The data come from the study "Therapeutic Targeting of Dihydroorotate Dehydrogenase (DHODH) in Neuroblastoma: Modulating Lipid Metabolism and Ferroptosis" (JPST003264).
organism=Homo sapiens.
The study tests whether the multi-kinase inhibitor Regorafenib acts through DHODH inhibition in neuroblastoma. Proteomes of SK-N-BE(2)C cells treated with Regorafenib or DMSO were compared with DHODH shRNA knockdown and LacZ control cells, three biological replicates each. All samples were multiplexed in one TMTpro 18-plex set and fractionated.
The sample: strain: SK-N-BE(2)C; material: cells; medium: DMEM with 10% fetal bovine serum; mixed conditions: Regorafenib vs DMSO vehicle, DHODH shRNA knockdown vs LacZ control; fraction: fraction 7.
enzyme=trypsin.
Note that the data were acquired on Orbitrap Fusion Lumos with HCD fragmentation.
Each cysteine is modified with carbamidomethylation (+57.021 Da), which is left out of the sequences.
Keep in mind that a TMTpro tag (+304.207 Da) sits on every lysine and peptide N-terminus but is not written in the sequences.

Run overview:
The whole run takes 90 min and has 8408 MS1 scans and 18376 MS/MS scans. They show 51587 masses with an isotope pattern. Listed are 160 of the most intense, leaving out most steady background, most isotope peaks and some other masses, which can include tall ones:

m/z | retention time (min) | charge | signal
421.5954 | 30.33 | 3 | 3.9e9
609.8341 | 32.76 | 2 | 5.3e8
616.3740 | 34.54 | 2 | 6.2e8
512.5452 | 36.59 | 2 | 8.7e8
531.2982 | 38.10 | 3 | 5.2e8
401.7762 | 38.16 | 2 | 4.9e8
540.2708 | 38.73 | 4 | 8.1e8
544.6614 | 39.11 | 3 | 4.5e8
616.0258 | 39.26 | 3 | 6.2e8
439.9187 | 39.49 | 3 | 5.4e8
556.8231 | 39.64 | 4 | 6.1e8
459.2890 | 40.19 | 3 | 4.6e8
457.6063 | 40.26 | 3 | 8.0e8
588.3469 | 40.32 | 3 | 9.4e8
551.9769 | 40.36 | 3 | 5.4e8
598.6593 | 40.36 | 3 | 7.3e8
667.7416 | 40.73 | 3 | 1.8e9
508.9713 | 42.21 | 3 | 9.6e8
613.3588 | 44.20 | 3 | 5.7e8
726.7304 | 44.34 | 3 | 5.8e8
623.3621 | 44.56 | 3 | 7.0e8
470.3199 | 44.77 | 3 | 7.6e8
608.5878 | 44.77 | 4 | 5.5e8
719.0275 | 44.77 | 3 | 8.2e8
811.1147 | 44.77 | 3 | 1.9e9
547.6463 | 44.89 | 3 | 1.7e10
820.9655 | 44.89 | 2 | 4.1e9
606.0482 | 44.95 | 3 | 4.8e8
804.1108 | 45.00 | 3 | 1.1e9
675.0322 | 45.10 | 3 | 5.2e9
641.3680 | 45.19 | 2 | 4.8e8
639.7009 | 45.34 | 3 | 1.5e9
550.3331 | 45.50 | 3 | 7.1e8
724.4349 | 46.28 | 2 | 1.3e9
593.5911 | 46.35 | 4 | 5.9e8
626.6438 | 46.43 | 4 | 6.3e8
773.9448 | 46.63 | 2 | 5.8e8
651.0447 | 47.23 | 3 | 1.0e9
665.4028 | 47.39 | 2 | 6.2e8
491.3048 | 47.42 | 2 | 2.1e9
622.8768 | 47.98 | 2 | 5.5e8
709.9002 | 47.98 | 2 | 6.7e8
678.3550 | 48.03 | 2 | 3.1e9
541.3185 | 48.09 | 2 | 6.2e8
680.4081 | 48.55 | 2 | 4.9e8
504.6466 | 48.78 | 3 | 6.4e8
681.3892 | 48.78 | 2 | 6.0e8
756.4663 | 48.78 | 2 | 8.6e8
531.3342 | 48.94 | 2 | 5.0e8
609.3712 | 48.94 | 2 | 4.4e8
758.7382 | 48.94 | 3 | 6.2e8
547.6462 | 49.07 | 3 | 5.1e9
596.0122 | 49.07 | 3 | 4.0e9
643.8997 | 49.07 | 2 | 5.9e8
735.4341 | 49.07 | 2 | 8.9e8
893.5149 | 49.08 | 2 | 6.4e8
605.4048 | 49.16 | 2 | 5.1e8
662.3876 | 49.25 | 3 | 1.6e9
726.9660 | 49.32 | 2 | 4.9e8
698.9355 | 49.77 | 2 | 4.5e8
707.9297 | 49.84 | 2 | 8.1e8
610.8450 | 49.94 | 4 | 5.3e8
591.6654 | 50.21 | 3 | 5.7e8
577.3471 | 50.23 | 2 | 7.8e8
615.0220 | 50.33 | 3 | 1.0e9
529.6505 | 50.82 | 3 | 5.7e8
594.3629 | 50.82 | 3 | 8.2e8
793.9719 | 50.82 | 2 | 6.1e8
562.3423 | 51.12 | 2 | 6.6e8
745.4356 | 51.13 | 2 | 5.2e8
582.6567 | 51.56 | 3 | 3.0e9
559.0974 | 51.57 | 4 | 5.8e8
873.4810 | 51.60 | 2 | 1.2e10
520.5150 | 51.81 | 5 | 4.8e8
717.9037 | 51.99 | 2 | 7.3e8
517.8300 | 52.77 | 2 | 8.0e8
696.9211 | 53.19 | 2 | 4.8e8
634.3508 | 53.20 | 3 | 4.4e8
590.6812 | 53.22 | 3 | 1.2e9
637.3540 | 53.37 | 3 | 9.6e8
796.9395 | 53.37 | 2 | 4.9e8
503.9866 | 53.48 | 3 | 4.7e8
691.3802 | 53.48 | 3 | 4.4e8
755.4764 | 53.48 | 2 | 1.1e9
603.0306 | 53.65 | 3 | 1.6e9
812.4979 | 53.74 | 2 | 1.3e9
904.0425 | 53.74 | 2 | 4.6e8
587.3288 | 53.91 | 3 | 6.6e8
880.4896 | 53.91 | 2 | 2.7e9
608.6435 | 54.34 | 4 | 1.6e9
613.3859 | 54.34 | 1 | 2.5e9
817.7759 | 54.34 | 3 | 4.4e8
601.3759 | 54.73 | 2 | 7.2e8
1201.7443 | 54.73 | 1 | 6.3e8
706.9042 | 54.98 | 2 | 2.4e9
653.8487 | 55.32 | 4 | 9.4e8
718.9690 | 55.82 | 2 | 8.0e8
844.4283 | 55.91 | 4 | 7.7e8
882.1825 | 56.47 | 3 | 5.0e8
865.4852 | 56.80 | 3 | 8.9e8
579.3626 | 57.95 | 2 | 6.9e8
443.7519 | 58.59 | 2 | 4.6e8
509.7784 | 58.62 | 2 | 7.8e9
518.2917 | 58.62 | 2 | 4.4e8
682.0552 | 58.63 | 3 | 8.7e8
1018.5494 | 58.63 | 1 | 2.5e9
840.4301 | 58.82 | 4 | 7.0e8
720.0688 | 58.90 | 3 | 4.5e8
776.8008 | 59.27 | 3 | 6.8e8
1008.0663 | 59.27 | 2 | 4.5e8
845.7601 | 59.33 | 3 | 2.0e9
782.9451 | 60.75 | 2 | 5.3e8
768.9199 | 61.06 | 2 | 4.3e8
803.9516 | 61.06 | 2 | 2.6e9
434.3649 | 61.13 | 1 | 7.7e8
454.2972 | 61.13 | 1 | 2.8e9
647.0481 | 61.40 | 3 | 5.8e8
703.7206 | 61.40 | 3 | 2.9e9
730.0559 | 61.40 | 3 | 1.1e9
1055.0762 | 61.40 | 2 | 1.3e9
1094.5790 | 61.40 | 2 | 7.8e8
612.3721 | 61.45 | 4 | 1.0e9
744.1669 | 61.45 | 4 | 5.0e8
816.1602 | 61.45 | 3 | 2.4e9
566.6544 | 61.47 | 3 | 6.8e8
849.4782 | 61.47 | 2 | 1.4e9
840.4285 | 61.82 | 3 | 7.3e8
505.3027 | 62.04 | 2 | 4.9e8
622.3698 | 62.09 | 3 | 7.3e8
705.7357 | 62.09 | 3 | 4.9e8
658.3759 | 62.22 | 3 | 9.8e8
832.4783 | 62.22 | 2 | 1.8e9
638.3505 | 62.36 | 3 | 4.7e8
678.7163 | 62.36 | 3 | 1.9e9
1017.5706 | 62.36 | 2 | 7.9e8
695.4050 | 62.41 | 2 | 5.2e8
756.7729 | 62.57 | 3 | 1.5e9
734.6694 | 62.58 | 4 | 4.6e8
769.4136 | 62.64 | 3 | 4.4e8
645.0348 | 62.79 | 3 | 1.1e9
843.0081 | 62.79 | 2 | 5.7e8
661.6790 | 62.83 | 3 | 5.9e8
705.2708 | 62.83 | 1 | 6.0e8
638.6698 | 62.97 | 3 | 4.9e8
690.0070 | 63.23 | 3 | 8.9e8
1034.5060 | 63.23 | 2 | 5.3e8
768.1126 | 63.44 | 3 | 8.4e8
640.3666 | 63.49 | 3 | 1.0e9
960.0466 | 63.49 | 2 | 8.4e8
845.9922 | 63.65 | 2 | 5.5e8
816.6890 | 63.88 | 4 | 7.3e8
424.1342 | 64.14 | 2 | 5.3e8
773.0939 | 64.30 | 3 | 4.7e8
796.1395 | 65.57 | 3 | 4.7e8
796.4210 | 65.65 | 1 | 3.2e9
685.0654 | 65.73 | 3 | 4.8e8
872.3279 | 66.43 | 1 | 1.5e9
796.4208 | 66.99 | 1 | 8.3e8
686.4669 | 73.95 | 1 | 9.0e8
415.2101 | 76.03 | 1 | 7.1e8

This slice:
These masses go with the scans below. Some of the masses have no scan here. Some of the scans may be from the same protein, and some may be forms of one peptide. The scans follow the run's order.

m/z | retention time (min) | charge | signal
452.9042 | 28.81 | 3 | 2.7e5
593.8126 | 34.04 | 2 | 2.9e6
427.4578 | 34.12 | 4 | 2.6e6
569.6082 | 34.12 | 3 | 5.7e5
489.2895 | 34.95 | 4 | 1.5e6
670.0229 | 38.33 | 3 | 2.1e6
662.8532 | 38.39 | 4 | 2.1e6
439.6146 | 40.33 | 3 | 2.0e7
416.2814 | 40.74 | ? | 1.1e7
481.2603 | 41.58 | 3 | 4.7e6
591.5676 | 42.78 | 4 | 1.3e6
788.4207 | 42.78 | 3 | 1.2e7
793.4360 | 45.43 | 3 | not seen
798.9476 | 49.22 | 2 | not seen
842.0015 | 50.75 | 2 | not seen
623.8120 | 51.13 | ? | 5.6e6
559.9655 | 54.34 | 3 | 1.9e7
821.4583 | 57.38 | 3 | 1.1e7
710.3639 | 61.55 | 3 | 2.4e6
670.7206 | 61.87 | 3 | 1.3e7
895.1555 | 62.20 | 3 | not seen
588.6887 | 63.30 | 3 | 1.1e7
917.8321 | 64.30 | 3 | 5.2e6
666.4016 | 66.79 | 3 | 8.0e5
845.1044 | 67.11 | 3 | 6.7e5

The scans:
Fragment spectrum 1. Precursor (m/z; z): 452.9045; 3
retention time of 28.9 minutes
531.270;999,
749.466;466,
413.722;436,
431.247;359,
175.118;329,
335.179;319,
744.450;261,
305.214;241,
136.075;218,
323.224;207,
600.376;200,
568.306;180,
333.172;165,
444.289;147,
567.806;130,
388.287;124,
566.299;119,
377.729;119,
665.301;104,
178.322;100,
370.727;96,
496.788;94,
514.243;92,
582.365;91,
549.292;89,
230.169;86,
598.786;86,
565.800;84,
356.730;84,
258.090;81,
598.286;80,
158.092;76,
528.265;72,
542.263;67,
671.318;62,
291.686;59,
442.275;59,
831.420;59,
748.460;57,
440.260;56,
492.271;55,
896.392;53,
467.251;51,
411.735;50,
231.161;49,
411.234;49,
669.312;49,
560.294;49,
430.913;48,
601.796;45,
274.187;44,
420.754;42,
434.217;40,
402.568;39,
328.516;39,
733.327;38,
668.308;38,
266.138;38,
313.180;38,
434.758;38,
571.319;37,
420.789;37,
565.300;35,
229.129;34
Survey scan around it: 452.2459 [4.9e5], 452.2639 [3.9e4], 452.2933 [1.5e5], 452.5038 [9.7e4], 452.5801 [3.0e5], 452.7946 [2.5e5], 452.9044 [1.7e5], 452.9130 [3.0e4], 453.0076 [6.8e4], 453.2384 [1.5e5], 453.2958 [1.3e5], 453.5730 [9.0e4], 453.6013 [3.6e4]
Peptide: RYSDPCVR
Assignment confidence: 99%
Close rivals: none in contention
Peak annotations:
| m/z | ion |
|---|---|
| 175.118 | y1 |
| 274.187 | y2 |
| 434.217 | y3 |
| 531.270 | y4 |
| 266.138 | y4 2+ |
| 733.327 | y6 |
| 896.392 | y7 |
| 231.161 | b1 2+ |
| 413.722 | b4 2+ |
| 542.263 | b6 2+ |
| 158.092 | y1-NH3 |
| 514.243 | y4-NH3 |
| 136.075 | imm Y |
| 305.214 | whole tag |

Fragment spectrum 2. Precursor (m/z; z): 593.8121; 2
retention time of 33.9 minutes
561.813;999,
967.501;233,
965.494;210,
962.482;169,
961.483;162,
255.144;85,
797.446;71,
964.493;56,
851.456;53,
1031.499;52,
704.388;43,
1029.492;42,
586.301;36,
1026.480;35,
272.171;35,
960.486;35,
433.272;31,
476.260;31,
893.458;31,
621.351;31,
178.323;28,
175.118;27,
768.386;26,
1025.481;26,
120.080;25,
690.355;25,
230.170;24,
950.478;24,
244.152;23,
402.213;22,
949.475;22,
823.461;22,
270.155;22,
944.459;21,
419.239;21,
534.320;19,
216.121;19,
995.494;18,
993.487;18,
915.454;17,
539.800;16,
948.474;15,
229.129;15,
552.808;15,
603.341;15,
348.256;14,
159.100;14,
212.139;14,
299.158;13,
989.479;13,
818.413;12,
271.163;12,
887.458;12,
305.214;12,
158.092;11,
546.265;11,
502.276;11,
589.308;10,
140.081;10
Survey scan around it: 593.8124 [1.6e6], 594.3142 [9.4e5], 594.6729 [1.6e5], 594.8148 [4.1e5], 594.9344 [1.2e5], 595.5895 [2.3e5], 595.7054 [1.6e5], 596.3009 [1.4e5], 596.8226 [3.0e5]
Peptide: QTSM(+15.99)FPR
Assignment confidence: 90%
Close rivals: none in contention
Peak annotations:
| m/z | ion |
|---|---|
| 175.118 | y1 |
| 272.171 | y2 |
| 419.239 | y3 |
| 433.272 | b1 |
| 534.320 | b2 |
| 621.351 | b3 |
| 768.386 | b4 |
| 915.454 | b5 |
| 158.092 | y1-NH3 |
| 255.144 | y2-NH3 |
| 402.213 | y3-NH3 |
| 502.276 | y4-CH4SO |
| 589.308 | y5-CH4SO |
| 690.355 | y6-CH4SO |
| 603.341 | b3-H2O |
| 704.388 | b4-CH4SO |
| 851.456 | b5-CH4SO |
| 887.458 | a5 |
| 561.813 | precursor-CH4SO 2+ |
| 120.080 | imm F |
| 305.214 | whole tag |

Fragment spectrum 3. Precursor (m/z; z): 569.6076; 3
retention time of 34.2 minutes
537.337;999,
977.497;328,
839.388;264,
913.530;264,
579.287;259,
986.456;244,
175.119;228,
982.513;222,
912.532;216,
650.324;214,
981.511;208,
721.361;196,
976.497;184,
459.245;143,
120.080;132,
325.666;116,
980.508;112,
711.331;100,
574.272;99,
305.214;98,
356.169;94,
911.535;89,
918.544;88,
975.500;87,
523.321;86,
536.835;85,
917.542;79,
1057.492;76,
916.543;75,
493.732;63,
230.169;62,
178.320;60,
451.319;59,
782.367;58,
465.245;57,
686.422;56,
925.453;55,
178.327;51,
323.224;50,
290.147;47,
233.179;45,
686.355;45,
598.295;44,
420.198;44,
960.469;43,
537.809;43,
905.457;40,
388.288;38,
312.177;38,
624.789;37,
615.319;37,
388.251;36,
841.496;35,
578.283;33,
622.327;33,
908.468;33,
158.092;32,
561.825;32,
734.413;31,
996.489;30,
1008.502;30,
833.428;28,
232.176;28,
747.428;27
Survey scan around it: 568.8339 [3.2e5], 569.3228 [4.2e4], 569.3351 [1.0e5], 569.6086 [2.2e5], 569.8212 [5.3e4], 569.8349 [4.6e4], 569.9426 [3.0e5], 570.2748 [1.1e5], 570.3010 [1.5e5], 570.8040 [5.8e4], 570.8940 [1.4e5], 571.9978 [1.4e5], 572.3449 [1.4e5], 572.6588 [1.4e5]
Peptide: CNAAFGAHDFHR
Assignment confidence: 99%
Close rivals: none in contention
Peak annotations:
| m/z | ion |
|---|---|
| 175.119 | y1 |
| 312.177 | y2 |
| 459.245 | y3 |
| 574.272 | y4 |
| 711.331 | y5 |
| 356.169 | y5 2+ |
| 782.367 | y6 |
| 839.388 | y7 |
| 420.198 | y7 2+ |
| 986.456 | y8 |
| 493.732 | y8 2+ |
| 1057.492 | y9 |
| 465.245 | b1 |
| 579.287 | b2 |
| 650.324 | b3 |
| 721.361 | b4 |
| 925.453 | b6 |
| 996.489 | b7 |
| 624.789 | b9 2+ |
| 158.092 | y1-NH3 |
| 622.327 | a3 |
| 290.147 | int(AAF) |
| 120.080 | imm F |
| 305.214 | whole tag |

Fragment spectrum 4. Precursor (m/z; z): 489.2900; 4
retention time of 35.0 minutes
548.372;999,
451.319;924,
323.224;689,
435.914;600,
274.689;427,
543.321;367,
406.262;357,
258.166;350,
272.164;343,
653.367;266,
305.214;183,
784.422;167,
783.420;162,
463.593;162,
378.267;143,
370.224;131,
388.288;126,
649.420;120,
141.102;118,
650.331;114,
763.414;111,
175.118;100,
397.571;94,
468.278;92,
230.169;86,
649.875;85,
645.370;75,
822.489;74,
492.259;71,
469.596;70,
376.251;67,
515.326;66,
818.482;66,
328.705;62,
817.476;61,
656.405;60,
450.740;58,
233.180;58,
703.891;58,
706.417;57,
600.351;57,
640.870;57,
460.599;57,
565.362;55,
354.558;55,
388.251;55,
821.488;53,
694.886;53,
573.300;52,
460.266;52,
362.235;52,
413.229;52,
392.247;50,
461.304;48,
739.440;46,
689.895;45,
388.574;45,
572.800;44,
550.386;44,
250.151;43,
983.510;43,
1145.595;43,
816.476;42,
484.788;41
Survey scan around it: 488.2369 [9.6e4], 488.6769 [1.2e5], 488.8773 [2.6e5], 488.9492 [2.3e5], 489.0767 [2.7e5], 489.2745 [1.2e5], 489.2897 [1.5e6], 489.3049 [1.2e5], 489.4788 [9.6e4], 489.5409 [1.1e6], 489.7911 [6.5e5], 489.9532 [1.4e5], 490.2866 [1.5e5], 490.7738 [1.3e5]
Peptide: unknown

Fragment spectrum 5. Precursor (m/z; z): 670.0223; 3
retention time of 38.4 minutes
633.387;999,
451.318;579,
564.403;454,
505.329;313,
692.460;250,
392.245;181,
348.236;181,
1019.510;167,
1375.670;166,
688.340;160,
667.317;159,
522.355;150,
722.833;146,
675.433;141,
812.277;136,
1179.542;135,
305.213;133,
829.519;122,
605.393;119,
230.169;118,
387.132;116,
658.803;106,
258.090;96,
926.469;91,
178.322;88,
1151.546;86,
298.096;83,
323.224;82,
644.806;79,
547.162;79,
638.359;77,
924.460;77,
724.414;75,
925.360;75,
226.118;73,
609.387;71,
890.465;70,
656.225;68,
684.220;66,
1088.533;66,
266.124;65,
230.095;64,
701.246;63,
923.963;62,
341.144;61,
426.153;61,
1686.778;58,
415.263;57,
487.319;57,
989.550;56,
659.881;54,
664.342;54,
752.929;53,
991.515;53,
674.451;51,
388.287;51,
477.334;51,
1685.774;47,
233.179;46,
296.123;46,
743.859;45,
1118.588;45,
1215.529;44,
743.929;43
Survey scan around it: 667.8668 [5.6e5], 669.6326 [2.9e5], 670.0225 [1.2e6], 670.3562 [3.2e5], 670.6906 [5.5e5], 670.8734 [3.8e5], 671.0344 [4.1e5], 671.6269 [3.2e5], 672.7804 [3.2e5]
Peptide: SLQPCECHQIK
Assignment confidence: 99%
Close rivals: none in contention
Peak annotations:
| m/z | ion |
|---|---|
| 451.318 | y1 |
| 564.403 | y2 |
| 692.460 | y3 |
| 829.519 | y4 |
| 415.263 | y4 2+ |
| 989.550 | y5 |
| 1118.588 | y6 |
| 1375.670 | y8 |
| 688.340 | y8 2+ |
| 392.245 | b1 |
| 505.329 | b2 |
| 633.387 | b3 |
| 890.465 | b5 |
| 1019.510 | b6 |
| 1179.542 | b7 |
| 658.803 | b8 2+ |
| 722.833 | b9 2+ |
| 674.451 | y3-H2O |
| 675.433 | y3-NH3 |
| 743.859 | y9-NH3 2+ |
| 487.319 | b2-H2O |
| 477.334 | a2 |
| 605.393 | a3 |
| 991.515 | a6 |
| 1151.546 | a7 |
| 664.342 | precursor-NH3 3+ |
| 226.118 | int(QP) |
| 230.095 | int(PC-CO) |
| 258.090 | int(PC) |
| 266.124 | int(HQ) |
| 298.096 | int(CH) |
| 387.132 | int(PCE) |
| 426.153 | int(CHQ) |
| 547.162 | int(PCEC) |
| 684.220 | int(PCECH) |
| 812.277 | int(PCECHQ) |
| 305.213 | whole tag |

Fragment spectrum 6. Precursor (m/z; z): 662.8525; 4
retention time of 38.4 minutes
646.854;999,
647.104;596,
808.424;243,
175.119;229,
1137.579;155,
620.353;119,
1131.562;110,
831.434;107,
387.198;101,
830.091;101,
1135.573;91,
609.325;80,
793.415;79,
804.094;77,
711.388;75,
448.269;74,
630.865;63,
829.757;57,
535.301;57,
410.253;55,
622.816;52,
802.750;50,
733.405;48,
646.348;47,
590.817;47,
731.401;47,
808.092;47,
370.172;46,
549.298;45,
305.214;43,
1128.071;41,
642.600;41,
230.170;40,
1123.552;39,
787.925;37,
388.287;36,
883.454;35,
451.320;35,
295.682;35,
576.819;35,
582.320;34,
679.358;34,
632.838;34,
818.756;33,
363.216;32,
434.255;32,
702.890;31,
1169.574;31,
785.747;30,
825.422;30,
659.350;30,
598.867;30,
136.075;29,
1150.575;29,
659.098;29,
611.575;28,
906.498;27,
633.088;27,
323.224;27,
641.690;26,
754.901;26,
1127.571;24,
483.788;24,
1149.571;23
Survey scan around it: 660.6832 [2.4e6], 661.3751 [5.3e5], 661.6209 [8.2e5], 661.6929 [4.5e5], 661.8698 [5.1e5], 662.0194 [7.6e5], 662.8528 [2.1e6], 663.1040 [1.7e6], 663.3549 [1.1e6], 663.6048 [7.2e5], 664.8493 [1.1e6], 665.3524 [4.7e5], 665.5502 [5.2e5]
Peptide: ERYGISSM(+15.99)IQSQEKPDR
Assignment confidence: 99%
Close rivals: none in contention
Peak annotations:
| m/z | ion |
|---|---|
| 175.119 | y1 |
| 387.198 | y3 |
| 410.253 | y4 2+ |
| 582.320 | y7 2+ |
| 646.348 | y8 2+ |
| 702.890 | y9 2+ |
| 434.255 | b1 |
| 295.682 | b2 2+ |
| 549.298 | b7 2+ |
| 622.816 | b8 2+ |
| 679.358 | b9 2+ |
| 370.172 | y3-NH3 |
| 793.415 | b4-NH3 |
| 906.498 | b5-NH3 |
| 646.854 | precursor-CH4SO 4+ |
| 136.075 | imm Y |
| 305.214 | whole tag |
| 647.104 | precursor-CH4SO 4+ M+1 |

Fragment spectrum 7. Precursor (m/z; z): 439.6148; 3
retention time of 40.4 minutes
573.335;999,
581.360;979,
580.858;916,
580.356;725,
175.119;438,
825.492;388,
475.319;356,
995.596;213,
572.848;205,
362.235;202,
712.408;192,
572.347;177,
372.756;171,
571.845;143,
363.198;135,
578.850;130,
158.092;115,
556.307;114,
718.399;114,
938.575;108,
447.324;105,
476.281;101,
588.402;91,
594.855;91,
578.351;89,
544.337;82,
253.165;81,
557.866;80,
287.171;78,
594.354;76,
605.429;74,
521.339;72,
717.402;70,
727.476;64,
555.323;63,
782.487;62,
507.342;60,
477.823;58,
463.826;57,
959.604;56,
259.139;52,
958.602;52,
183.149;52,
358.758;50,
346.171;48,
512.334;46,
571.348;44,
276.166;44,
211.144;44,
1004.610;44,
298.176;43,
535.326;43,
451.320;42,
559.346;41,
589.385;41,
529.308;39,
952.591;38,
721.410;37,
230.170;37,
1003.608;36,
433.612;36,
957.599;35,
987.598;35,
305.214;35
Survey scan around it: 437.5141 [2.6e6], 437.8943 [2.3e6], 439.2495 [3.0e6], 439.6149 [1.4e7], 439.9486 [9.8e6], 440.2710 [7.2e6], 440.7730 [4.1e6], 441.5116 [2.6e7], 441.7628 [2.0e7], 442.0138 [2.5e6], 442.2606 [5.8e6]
Peptide: GILRPLSTR
Assignment confidence: 99%
Close rivals: none in contention
Peak annotations:
| m/z | ion |
|---|---|
| 175.119 | y1 |
| 276.166 | y2 |
| 363.198 | y3 |
| 476.281 | y4 |
| 573.335 | y5 |
| 287.171 | y5 2+ |
| 362.235 | b1 |
| 475.319 | b2 |
| 588.402 | b3 |
| 372.756 | b4 2+ |
| 477.823 | b6 2+ |
| 521.339 | b7 2+ |
| 158.092 | y1-NH3 |
| 259.139 | y2-NH3 |
| 346.171 | y3-NH3 |
| 555.323 | y5-H2O |
| 556.307 | y5-NH3 |
| 712.408 | y6-NH3 |
| 825.492 | y7-NH3 |
| 938.575 | y8-NH3 |
| 727.476 | b4-NH3 |
| 512.334 | b7-H2O 2+ |
| 447.324 | a2 |
| 433.612 | precursor-H2O 3+ |
| 183.149 | int(PL-CO) |
| 211.144 | int(PL) |
| 298.176 | int(PLS) |
| 305.214 | whole tag |

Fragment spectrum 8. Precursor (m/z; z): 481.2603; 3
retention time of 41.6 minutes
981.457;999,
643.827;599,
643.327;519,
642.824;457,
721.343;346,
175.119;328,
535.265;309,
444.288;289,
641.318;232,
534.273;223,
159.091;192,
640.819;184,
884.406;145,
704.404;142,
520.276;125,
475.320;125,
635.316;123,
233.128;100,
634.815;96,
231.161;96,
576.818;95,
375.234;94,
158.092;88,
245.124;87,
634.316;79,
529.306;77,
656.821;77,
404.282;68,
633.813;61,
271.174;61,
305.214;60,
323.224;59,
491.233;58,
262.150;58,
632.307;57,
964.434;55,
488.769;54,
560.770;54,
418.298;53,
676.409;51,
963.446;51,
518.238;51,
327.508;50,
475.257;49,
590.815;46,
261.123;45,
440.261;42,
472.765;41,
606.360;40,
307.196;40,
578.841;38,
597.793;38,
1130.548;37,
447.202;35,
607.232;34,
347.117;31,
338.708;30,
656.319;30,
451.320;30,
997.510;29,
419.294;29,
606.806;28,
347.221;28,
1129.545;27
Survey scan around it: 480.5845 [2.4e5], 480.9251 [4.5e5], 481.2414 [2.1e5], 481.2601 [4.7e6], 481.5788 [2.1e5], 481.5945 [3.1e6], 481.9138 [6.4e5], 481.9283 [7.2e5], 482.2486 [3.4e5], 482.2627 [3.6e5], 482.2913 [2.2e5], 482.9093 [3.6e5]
Peptide: RPYWCISR
Assignment confidence: 99%
Close rivals: none in contention
Peak annotations:
| m/z | ion |
|---|---|
| 175.119 | y1 |
| 262.150 | y2 |
| 375.234 | y3 |
| 535.265 | y4 |
| 721.343 | y5 |
| 884.406 | y6 |
| 981.457 | y7 |
| 491.233 | y7 2+ |
| 231.161 | b1 2+ |
| 534.273 | b5 2+ |
| 590.815 | b6 2+ |
| 158.092 | y1-NH3 |
| 245.124 | y2-NH3 |
| 518.238 | y4-NH3 |
| 963.446 | y7-H2O |
| 964.434 | y7-NH3 |
| 271.174 | b2-NH3 2+ |
| 704.404 | b3-NH3 |
| 475.257 | precursor-H2O 3+ |
| 233.128 | int(PY-CO) |
| 261.123 | int(PY) |
| 347.117 | int(WC) |
| 447.202 | int(PYW) |
| 607.232 | int(PYWC) |
| 159.091 | imm W |
| 305.214 | whole tag |

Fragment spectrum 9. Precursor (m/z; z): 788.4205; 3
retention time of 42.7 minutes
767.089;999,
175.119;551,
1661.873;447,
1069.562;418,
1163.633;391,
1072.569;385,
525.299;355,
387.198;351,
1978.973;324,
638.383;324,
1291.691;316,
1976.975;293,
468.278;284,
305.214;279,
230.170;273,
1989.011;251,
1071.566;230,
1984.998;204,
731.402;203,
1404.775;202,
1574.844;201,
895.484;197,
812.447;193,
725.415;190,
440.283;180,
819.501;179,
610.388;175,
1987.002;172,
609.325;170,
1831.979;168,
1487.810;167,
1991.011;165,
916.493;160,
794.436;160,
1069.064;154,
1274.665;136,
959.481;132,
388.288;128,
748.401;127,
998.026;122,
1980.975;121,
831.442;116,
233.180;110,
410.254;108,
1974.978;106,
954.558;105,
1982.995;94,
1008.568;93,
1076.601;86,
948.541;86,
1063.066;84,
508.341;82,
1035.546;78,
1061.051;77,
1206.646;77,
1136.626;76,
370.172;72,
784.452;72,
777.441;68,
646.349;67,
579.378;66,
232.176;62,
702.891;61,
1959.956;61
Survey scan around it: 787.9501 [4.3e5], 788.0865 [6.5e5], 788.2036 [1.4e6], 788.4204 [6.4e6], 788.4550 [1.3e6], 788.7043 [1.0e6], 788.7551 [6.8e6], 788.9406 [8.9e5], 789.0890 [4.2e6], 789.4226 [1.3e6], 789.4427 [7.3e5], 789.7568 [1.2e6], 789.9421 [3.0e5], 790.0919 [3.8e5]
Against scan 6, the neutral mass is about 285.14 Da lighter. The peaks in common include scan 6's y1, y3, y4 2+, y8 2+ and y9 2+.
Peptide: YGISSM(+15.99)IQSQEKPDR
Assignment confidence: 99%
Close rivals: none in contention
Peak annotations:
| m/z | ion |
|---|---|
| 175.119 | y1 |
| 387.198 | y3 |
| 819.501 | y4 |
| 410.254 | y4 2+ |
| 948.541 | y5 |
| 1076.601 | y6 |
| 1163.633 | y7 |
| 1291.691 | y8 |
| 646.349 | y8 2+ |
| 1404.775 | y9 |
| 702.891 | y9 2+ |
| 468.278 | b1 |
| 525.299 | b2 |
| 638.383 | b3 |
| 725.415 | b4 |
| 812.447 | b5 |
| 959.481 | b6 |
| 1072.569 | b7 |
| 370.172 | y3-NH3 |
| 1274.665 | y8-NH3 |
| 1487.810 | y10-CH4SO |
| 1574.844 | y11-CH4SO |
| 1661.873 | y12-CH4SO |
| 1831.979 | y14-CH4SO |
| 794.436 | b5-H2O |
| 895.484 | b6-CH4SO |
| 1008.568 | b7-CH4SO |
| 1136.626 | b8-CH4SO |
| 440.283 | a1 |
| 610.388 | a3 |
| 784.452 | a5 |
| 767.089 | precursor-CH4SO 3+ |
| 777.441 | int(SQEK) |
| 305.214 | whole tag |

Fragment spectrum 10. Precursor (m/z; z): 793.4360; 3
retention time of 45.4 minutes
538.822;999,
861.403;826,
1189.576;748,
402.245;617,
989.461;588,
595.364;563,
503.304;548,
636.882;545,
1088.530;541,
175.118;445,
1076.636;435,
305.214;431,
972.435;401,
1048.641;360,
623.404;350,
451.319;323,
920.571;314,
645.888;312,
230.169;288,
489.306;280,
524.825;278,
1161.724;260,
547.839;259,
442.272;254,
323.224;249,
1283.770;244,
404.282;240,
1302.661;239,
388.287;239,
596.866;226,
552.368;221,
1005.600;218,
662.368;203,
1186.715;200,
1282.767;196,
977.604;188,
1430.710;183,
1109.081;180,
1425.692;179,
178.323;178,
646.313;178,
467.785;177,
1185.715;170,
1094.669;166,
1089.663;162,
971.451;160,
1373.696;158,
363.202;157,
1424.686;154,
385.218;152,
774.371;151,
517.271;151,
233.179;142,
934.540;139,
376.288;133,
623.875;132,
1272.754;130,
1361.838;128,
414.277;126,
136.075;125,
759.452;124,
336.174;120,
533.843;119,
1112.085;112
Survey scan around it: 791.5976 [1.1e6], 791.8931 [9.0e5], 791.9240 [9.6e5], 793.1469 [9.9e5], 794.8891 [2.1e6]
Peptide: RTLTGTAALTVQSQEDNLR
Assignment confidence: 99%
Close rivals: none in contention
Peak annotations:
| m/z | ion |
|---|---|
| 175.118 | y1 |
| 402.245 | y3 |
| 517.271 | y4 |
| 646.313 | y5 |
| 774.371 | y6 |
| 861.403 | y7 |
| 989.461 | y8 |
| 1088.530 | y9 |
| 1189.576 | y10 |
| 1302.661 | y11 |
| 1373.696 | y12 |
| 467.785 | b6 2+ |
| 1005.600 | b7 |
| 503.304 | b7 2+ |
| 1076.636 | b8 |
| 538.822 | b8 2+ |
| 595.364 | b9 2+ |
| 645.888 | b10 2+ |
| 759.452 | b12 2+ |
| 385.218 | y3-NH3 |
| 971.451 | y8-H2O |
| 972.435 | y8-NH3 |
| 1272.754 | b10-H2O |
| 636.882 | b10-H2O 2+ |
| 977.604 | a7 |
| 1048.641 | a8 |
| 305.214 | whole tag |

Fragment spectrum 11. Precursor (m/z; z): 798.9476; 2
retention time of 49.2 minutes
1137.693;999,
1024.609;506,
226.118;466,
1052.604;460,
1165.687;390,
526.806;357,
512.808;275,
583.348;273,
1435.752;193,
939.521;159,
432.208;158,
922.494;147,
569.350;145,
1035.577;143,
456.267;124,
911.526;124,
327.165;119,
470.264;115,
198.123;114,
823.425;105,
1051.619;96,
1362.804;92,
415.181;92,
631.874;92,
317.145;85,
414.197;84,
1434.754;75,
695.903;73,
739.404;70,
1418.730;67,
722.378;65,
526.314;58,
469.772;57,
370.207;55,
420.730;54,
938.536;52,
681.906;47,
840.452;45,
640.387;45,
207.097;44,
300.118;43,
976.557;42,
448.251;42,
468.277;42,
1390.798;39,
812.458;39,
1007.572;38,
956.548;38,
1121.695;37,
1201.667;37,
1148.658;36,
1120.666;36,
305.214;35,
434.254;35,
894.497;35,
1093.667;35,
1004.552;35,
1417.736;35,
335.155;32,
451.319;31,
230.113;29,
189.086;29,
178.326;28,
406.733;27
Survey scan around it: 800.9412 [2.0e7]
Peptide: YRDTVLLPQTS
Assignment confidence: 99%
Close rivals: none in contention
Peak annotations:
| m/z | ion |
|---|---|
| 207.097 | y2 |
| 335.155 | y3 |
| 432.208 | y4 |
| 468.277 | b1 |
| 739.404 | b3 |
| 840.452 | b4 |
| 939.521 | b5 |
| 470.264 | b5 2+ |
| 1052.604 | b6 |
| 526.806 | b6 2+ |
| 1165.687 | b7 |
| 583.348 | b7 2+ |
| 631.874 | b8 2+ |
| 1390.798 | b9 |
| 695.903 | b9 2+ |
| 189.086 | y2-H2O |
| 317.145 | y3-H2O |
| 414.197 | y4-H2O |
| 415.181 | y4-NH3 |
| 722.378 | b3-NH3 |
| 823.425 | b4-NH3 |
| 922.494 | b5-NH3 |
| 1035.577 | b6-NH3 |
| 1148.658 | b7-NH3 |
| 812.458 | a4 |
| 911.526 | a5 |
| 1024.609 | a6 |
| 1137.693 | a7 |
| 1362.804 | a9 |
| 198.123 | int(PQ-CO) |
| 226.118 | int(PQ) |
| 230.113 | int(QT) |
| 327.165 | int(PQT) |
| 305.214 | whole tag |

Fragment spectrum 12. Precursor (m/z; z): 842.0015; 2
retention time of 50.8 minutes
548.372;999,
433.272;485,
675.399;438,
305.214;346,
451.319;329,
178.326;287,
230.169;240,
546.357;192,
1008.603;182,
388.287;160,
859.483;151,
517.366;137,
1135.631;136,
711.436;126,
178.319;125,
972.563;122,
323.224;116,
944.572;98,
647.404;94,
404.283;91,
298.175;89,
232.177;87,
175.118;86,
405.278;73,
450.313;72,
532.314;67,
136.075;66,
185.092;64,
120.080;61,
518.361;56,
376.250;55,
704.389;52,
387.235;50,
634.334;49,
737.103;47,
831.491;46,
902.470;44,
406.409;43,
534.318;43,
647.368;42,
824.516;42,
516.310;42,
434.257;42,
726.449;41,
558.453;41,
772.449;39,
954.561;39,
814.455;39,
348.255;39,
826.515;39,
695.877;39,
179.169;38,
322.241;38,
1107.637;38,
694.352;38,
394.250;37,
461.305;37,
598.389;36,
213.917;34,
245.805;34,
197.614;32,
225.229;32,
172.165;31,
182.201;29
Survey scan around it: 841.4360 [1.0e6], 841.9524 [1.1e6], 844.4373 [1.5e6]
Peptide: QIEPSLYPK
Assignment confidence: 99%
Close rivals: none in contention
Peak annotations:
| m/z | ion |
|---|---|
| 451.319 | y1 |
| 548.372 | y2 |
| 711.436 | y3 |
| 824.516 | y4 |
| 1008.603 | y6 |
| 433.272 | b1 |
| 546.357 | b2 |
| 675.399 | b3 |
| 772.449 | b4 |
| 859.483 | b5 |
| 972.563 | b6 |
| 1135.631 | b7 |
| 954.561 | b6-H2O |
| 405.278 | a1 |
| 518.361 | a2 |
| 647.404 | a3 |
| 831.491 | a5 |
| 944.572 | a6 |
| 1107.637 | a7 |
| 185.092 | int(PS) |
| 298.175 | int(PSL) |
| 136.075 | imm Y |
| 305.214 | whole tag |

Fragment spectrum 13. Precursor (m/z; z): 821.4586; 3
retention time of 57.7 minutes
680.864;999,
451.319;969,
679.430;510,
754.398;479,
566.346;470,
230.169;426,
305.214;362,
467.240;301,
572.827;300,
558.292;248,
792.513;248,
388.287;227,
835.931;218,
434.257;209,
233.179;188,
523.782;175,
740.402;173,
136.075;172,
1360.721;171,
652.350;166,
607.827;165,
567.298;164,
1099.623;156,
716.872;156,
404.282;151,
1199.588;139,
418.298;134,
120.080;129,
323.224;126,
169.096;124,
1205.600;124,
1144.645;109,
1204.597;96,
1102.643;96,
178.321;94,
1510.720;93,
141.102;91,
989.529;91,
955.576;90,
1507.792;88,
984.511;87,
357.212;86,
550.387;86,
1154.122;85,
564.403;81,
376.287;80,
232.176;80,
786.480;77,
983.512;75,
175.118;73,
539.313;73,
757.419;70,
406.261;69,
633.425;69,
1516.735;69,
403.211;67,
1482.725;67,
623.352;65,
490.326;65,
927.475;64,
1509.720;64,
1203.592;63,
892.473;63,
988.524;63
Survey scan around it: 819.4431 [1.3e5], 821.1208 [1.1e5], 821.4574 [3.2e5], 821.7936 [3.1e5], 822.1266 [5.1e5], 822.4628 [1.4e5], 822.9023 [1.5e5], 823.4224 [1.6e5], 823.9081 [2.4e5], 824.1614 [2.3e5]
Peptide: EKYDTDFYILDK
Assignment confidence: 99%
Close rivals: none in contention
Peak annotations:
| m/z | ion |
|---|---|
| 451.319 | y1 |
| 566.346 | y2 |
| 679.430 | y3 |
| 792.513 | y4 |
| 955.576 | y5 |
| 1102.643 | y6 |
| 434.257 | b1 |
| 1144.645 | b4 |
| 572.827 | b4 2+ |
| 623.352 | b5 2+ |
| 1360.721 | b6 |
| 680.864 | b6 2+ |
| 1507.792 | b7 |
| 754.398 | b7 2+ |
| 835.931 | b8 2+ |
| 892.473 | b9 2+ |
| 406.261 | a1 |
| 120.080 | imm F |
| 136.075 | imm Y |
| 305.214 | whole tag |

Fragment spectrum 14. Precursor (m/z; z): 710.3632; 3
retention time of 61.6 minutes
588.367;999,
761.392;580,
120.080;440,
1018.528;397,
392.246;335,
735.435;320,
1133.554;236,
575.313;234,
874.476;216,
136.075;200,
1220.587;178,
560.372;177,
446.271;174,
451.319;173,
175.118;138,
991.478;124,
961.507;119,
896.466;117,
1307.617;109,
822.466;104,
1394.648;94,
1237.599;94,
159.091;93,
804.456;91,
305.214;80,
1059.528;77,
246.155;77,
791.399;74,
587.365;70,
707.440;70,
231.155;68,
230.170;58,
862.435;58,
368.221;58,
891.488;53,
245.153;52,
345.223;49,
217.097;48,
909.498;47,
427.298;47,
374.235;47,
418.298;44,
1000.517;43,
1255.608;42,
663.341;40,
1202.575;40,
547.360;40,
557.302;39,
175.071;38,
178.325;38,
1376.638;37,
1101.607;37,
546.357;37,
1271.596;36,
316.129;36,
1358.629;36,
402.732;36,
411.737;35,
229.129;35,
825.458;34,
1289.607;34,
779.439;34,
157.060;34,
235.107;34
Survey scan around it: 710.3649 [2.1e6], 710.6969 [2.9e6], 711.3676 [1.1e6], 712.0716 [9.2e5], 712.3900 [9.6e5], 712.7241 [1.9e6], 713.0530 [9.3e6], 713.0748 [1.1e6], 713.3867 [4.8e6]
Peptide: SPVFSSSDGSLWETVAR
Assignment confidence: 99%
Close rivals: none in contention
Peak annotations:
| m/z | ion |
|---|---|
| 175.118 | y1 |
| 246.155 | y2 |
| 345.223 | y3 |
| 446.271 | y4 |
| 575.313 | y5 |
| 761.392 | y6 |
| 874.476 | y7 |
| 961.507 | y8 |
| 1018.528 | y9 |
| 1133.554 | y10 |
| 1220.587 | y11 |
| 1307.617 | y12 |
| 1394.648 | y13 |
| 392.246 | b1 |
| 588.367 | b3 |
| 735.435 | b4 |
| 822.466 | b5 |
| 909.498 | b6 |
| 1255.608 | b10 |
| 229.129 | y2-NH3 |
| 557.302 | y5-H2O |
| 1000.517 | y9-H2O |
| 1202.575 | y11-H2O |
| 1289.607 | y12-H2O |
| 1376.638 | y13-H2O |
| 804.456 | b5-H2O |
| 891.488 | b6-H2O |
| 1237.599 | b10-H2O |
| 560.372 | a3 |
| 707.440 | a4 |
| 157.060 | int(SS-H2O) |
| 175.071 | int(SS) |
| 217.097 | int(FS-H2O) |
| 235.107 | int(FS) |
| 316.129 | int(WE) |
| 120.080 | imm F |
| 159.091 | imm W |
| 305.214 | whole tag |

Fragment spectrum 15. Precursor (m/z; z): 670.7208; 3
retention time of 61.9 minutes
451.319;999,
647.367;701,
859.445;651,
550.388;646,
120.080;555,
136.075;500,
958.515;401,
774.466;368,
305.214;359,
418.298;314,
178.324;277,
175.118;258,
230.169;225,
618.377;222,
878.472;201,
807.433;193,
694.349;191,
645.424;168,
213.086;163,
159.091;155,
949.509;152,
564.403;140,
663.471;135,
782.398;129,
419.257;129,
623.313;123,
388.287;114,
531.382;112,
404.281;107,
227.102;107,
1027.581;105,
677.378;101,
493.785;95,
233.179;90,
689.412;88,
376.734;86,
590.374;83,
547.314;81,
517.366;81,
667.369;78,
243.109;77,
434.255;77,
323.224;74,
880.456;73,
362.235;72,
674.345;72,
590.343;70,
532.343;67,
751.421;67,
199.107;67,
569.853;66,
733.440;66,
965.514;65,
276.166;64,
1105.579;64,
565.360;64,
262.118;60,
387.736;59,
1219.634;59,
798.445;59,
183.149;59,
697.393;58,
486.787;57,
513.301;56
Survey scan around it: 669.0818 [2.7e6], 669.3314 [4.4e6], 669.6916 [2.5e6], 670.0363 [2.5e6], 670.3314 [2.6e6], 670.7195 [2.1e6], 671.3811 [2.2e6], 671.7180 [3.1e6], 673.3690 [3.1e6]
Peptide: NLDPDVFNQIVK
Assignment confidence: 99%
Close rivals: none in contention
Peak annotations:
| m/z | ion |
|---|---|
| 451.319 | y1 |
| 550.388 | y2 |
| 663.471 | y3 |
| 419.257 | b1 |
| 532.343 | b2 |
| 647.367 | b3 |
| 859.445 | b5 |
| 958.515 | b6 |
| 1105.579 | b7 |
| 1219.634 | b8 |
| 120.080 | imm F |
| 305.214 | whole tag |

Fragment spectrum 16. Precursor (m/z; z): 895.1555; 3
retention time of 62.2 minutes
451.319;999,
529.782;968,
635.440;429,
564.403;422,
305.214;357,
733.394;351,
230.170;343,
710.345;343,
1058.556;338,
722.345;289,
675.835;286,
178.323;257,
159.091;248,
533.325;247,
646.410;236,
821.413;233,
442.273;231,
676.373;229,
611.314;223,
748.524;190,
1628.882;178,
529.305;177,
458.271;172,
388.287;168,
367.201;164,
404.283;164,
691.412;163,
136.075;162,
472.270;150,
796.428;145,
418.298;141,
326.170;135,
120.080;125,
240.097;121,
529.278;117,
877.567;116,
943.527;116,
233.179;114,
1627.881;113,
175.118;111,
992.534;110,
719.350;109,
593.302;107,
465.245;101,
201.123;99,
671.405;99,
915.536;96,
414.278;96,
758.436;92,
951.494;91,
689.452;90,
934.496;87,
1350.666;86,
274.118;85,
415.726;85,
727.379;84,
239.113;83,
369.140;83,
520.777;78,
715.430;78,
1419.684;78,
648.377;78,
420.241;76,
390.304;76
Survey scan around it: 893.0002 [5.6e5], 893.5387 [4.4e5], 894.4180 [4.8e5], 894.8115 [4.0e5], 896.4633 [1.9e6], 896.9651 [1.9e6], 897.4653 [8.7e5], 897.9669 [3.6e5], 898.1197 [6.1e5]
Peptide: HSFGPLDYESLQQELALK
Assignment confidence: 99%
Close rivals: none in contention
Peak annotations:
| m/z | ion |
|---|---|
| 451.319 | y1 |
| 564.403 | y2 |
| 635.440 | y3 |
| 748.524 | y4 |
| 877.567 | y5 |
| 442.273 | b1 |
| 529.305 | b2 |
| 676.373 | b3 |
| 733.394 | b4 |
| 367.201 | b4 2+ |
| 415.726 | b5 2+ |
| 943.527 | b6 |
| 472.270 | b6 2+ |
| 1058.556 | b7 |
| 529.782 | b7 2+ |
| 611.314 | b8 2+ |
| 1350.666 | b9 |
| 675.835 | b9 2+ |
| 719.350 | b10 2+ |
| 520.777 | b7-H2O 2+ |
| 1419.684 | b10-H2O |
| 710.345 | b10-H2O 2+ |
| 414.278 | a1 |
| 648.377 | a3 |
| 915.536 | a6 |
| 201.123 | int(SL) |
| 326.170 | int(PLD) |
| 120.080 | imm F |
| 136.075 | imm Y |
| 305.214 | whole tag |

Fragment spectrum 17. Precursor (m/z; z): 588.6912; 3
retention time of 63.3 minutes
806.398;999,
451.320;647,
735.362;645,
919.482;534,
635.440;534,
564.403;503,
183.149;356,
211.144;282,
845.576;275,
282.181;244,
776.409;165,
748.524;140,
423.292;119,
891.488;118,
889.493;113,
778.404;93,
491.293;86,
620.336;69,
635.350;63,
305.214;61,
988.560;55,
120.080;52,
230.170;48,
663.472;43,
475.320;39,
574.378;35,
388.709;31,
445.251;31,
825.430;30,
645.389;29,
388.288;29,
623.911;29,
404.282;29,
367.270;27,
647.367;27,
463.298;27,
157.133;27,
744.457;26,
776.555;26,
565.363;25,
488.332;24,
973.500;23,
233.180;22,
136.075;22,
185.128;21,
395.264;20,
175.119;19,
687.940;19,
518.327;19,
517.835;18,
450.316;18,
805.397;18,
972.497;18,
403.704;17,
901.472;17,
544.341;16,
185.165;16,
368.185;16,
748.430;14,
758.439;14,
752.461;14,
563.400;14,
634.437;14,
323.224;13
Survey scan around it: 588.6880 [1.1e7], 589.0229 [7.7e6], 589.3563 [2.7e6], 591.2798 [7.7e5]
Peptide: WEDAIPLALK
Assignment confidence: 99%
Close rivals: none in contention
Peak annotations:
| m/z | ion |
|---|---|
| 451.320 | y1 |
| 564.403 | y2 |
| 635.440 | y3 |
| 748.524 | y4 |
| 845.576 | y5 |
| 423.292 | y5 2+ |
| 491.293 | b1 |
| 620.336 | b2 |
| 735.362 | b3 |
| 806.398 | b4 |
| 919.482 | b5 |
| 901.472 | b5-H2O |
| 463.298 | a1 |
| 778.404 | a4 |
| 891.488 | a5 |
| 157.133 | int(AI-CO) |
| 183.149 | int(IP-CO) |
| 185.128 | int(AI) |
| 211.144 | int(IP) |
| 282.181 | int(AIP) |
| 395.264 | int(AIPL) |
| 305.214 | whole tag |

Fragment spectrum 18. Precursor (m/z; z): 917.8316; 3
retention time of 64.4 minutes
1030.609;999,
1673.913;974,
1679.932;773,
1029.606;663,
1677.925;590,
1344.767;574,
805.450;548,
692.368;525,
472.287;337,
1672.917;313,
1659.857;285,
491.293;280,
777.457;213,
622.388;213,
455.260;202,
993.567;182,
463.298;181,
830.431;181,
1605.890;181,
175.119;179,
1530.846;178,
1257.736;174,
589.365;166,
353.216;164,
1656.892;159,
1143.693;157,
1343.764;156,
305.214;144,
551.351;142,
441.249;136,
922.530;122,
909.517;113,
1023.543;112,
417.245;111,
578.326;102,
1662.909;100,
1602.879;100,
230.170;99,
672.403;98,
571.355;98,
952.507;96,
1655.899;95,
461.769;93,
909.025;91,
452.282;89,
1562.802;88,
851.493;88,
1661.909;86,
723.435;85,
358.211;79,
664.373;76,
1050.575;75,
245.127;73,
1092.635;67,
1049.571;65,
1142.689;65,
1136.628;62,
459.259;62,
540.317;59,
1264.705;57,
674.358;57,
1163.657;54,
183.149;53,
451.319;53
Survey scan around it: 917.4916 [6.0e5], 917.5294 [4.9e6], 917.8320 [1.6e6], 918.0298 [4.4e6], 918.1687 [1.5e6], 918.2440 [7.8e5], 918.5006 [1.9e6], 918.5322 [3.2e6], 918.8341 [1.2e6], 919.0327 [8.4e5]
Peptide: FVATQAAVPPAEELAFTDSLITR
Assignment confidence: 99%
Close rivals: none in contention
Peak annotations:
| m/z | ion |
|---|---|
| 175.119 | y1 |
| 589.365 | y5 |
| 952.507 | y8 |
| 1023.543 | y9 |
| 1136.628 | y10 |
| 1562.802 | y14 |
| 1659.857 | y15 |
| 830.431 | y15 2+ |
| 452.282 | b1 |
| 551.351 | b2 |
| 622.388 | b3 |
| 723.435 | b4 |
| 851.493 | b5 |
| 922.530 | b6 |
| 993.567 | b7 |
| 1092.635 | b8 |
| 571.355 | y5-H2O |
| 305.214 | whole tag |

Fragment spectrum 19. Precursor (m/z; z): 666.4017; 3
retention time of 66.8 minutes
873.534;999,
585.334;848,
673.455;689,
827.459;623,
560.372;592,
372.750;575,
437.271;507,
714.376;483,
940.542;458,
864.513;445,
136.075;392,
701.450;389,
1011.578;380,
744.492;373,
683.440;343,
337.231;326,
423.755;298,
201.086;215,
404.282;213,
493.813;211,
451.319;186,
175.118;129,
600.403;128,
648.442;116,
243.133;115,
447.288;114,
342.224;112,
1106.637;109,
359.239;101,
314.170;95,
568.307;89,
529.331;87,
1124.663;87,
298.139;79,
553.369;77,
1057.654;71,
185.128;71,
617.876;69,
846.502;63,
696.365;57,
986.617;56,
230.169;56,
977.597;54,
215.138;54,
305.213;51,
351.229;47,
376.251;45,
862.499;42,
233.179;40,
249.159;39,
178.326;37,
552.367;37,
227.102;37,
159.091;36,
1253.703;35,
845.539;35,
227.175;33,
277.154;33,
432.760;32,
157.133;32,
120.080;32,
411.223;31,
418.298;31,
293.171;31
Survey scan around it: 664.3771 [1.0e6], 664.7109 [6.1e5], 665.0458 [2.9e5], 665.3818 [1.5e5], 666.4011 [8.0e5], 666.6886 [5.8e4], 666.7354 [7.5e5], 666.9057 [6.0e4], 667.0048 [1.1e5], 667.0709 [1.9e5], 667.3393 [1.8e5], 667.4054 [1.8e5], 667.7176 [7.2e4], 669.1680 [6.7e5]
Peptide: AALLAELALLEPEALR
Assignment confidence: 99%
Close rivals: none in contention
Peak annotations:
| m/z | ion |
|---|---|
| 175.118 | y1 |
| 359.239 | y3 |
| 585.334 | y5 |
| 293.171 | y5 2+ |
| 714.376 | y6 |
| 827.459 | y7 |
| 940.542 | y8 |
| 1011.578 | y9 |
| 1124.663 | y10 |
| 1253.703 | y11 |
| 376.251 | b1 |
| 447.288 | b2 |
| 560.372 | b3 |
| 673.455 | b4 |
| 744.492 | b5 |
| 873.534 | b6 |
| 986.617 | b7 |
| 1057.654 | b8 |
| 568.307 | y5-NH3 |
| 696.365 | y6-H2O |
| 845.539 | a6 |
| 157.133 | int(AL-CO) |
| 185.128 | int(AL) |
| 201.086 | int(AE) |
| 215.138 | int(EL-CO) |
| 227.102 | int(EP) |
| 227.175 | int(LL) |
| 243.133 | int(EL) |
| 298.139 | int(PEA) |
| 314.170 | int(LAE) |
| 411.223 | int(PEAL) |
| 305.213 | whole tag |

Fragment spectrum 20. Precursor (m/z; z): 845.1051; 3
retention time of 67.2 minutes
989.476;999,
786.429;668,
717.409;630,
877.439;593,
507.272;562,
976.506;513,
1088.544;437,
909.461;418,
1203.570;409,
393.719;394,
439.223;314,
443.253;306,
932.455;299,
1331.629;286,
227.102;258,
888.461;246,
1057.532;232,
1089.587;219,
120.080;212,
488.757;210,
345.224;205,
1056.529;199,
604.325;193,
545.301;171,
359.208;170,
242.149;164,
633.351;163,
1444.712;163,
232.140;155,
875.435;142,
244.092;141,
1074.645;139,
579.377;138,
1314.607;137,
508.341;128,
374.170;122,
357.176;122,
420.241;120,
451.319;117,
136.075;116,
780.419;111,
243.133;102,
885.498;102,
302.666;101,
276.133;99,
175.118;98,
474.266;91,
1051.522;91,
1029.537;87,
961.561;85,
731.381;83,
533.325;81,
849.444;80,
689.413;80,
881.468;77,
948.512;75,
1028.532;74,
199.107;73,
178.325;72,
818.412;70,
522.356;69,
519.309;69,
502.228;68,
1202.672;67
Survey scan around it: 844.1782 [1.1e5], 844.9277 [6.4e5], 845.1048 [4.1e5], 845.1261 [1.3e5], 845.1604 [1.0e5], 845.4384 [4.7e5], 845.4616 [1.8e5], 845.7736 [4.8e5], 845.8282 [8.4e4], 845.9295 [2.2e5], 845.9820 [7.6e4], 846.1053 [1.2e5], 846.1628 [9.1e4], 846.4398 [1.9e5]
Peptide: SDPLCVLLQDVGGGSWAELGR
Assignment confidence: 99%
Close rivals: none in contention
Peak annotations:
| m/z | ion |
|---|---|
| 175.118 | y1 |
| 232.140 | y2 |
| 345.224 | y3 |
| 474.266 | y4 |
| 545.301 | y5 |
| 731.381 | y6 |
| 818.412 | y7 |
| 875.435 | y8 |
| 932.455 | y9 |
| 989.476 | y10 |
| 1088.544 | y11 |
| 1203.570 | y12 |
| 1331.629 | y13 |
| 1444.712 | y14 |
| 507.272 | b2 |
| 604.325 | b3 |
| 717.409 | b4 |
| 877.439 | b5 |
| 976.506 | b6 |
| 1089.587 | b7 |
| 1202.672 | b8 |
| 1314.607 | y13-NH3 |
| 689.413 | a4 |
| 849.444 | a5 |
| 948.512 | a6 |
| 242.149 | int(LQ) |
| 243.133 | int(EL) |
| 244.092 | int(QD) |
| 357.176 | int(LQD) |

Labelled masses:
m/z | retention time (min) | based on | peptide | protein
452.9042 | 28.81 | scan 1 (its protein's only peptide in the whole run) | RYSDPCVR | KBTBD2 (rests on one peptide)
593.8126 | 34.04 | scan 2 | QTSM(+15.99)FPR | DARS1
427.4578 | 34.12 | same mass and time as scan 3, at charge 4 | CNAAFGAHDFHR | RNF40
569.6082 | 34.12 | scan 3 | CNAAFGAHDFHR | RNF40
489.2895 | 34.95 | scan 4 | unknown | -
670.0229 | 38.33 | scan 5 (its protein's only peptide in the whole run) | SLQPCECHQIK | WDR70 (rests on one peptide)
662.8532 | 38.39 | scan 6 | ERYGISSM(+15.99)IQSQEKPDR | DARS1
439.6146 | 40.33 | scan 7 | GILRPLSTR | NOC2L
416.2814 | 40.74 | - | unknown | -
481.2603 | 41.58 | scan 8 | RPYWCISR | IARS2
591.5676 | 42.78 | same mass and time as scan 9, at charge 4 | YGISSM(+15.99)IQSQEKPDR | DARS1
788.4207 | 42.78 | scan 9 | YGISSM(+15.99)IQSQEKPDR | DARS1
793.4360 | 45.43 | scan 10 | RTLTGTAALTVQSQEDNLR | LTA4H
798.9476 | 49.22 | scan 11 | YRDTVLLPQTS | IARS2
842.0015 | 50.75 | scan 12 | QIEPSLYPK | RPAP3
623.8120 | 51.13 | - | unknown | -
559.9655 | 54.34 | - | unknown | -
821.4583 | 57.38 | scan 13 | EKYDTDFYILDK | DARS1
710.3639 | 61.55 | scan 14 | SPVFSSSDGSLWETVAR | BRAT1
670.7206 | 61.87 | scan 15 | NLDPDVFNQIVK | RPAP3
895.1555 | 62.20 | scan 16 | HSFGPLDYESLQQELALK | GLS
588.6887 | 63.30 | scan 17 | WEDAIPLALK | LTA4H
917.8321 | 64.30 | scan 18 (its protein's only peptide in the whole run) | FVATQAAVPPAEELAFTDSLITR | RABGGTA (rests on one peptide)
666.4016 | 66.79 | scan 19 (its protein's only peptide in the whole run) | AALLAELALLEPEALR | UAP1L1 (rests on one peptide)
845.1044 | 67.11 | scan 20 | SDPLCVLLQDVGGGSWAELGR | CPNE1

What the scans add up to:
- Scans 2, 6, 9 and 13: 4 peptides of Aspartate--tRNA ligase, cytoplasmic (DARS1, P14868). These scans cover residues 27-43, 382-393 and 488-494 of its 501 residues.
- Scans 8 and 11: 2 peptides of Isoleucine--tRNA ligase, mitochondrial (IARS2, Q9NSE4). These scans cover residues 60-70 and 517-524 of its 1012 residues.
- Scans 10 and 17: 2 peptides of Leukotriene A-4 hydrolase (LTA4H, P09960). These scans cover residues 33-51 and 548-557 of its 611 residues.
- Scans 12 and 15: 2 peptides of RNA polymerase II-associated protein 3 (RPAP3, Q9H6T3). These scans cover residues 572-580 and 585-596 of its 665 residues.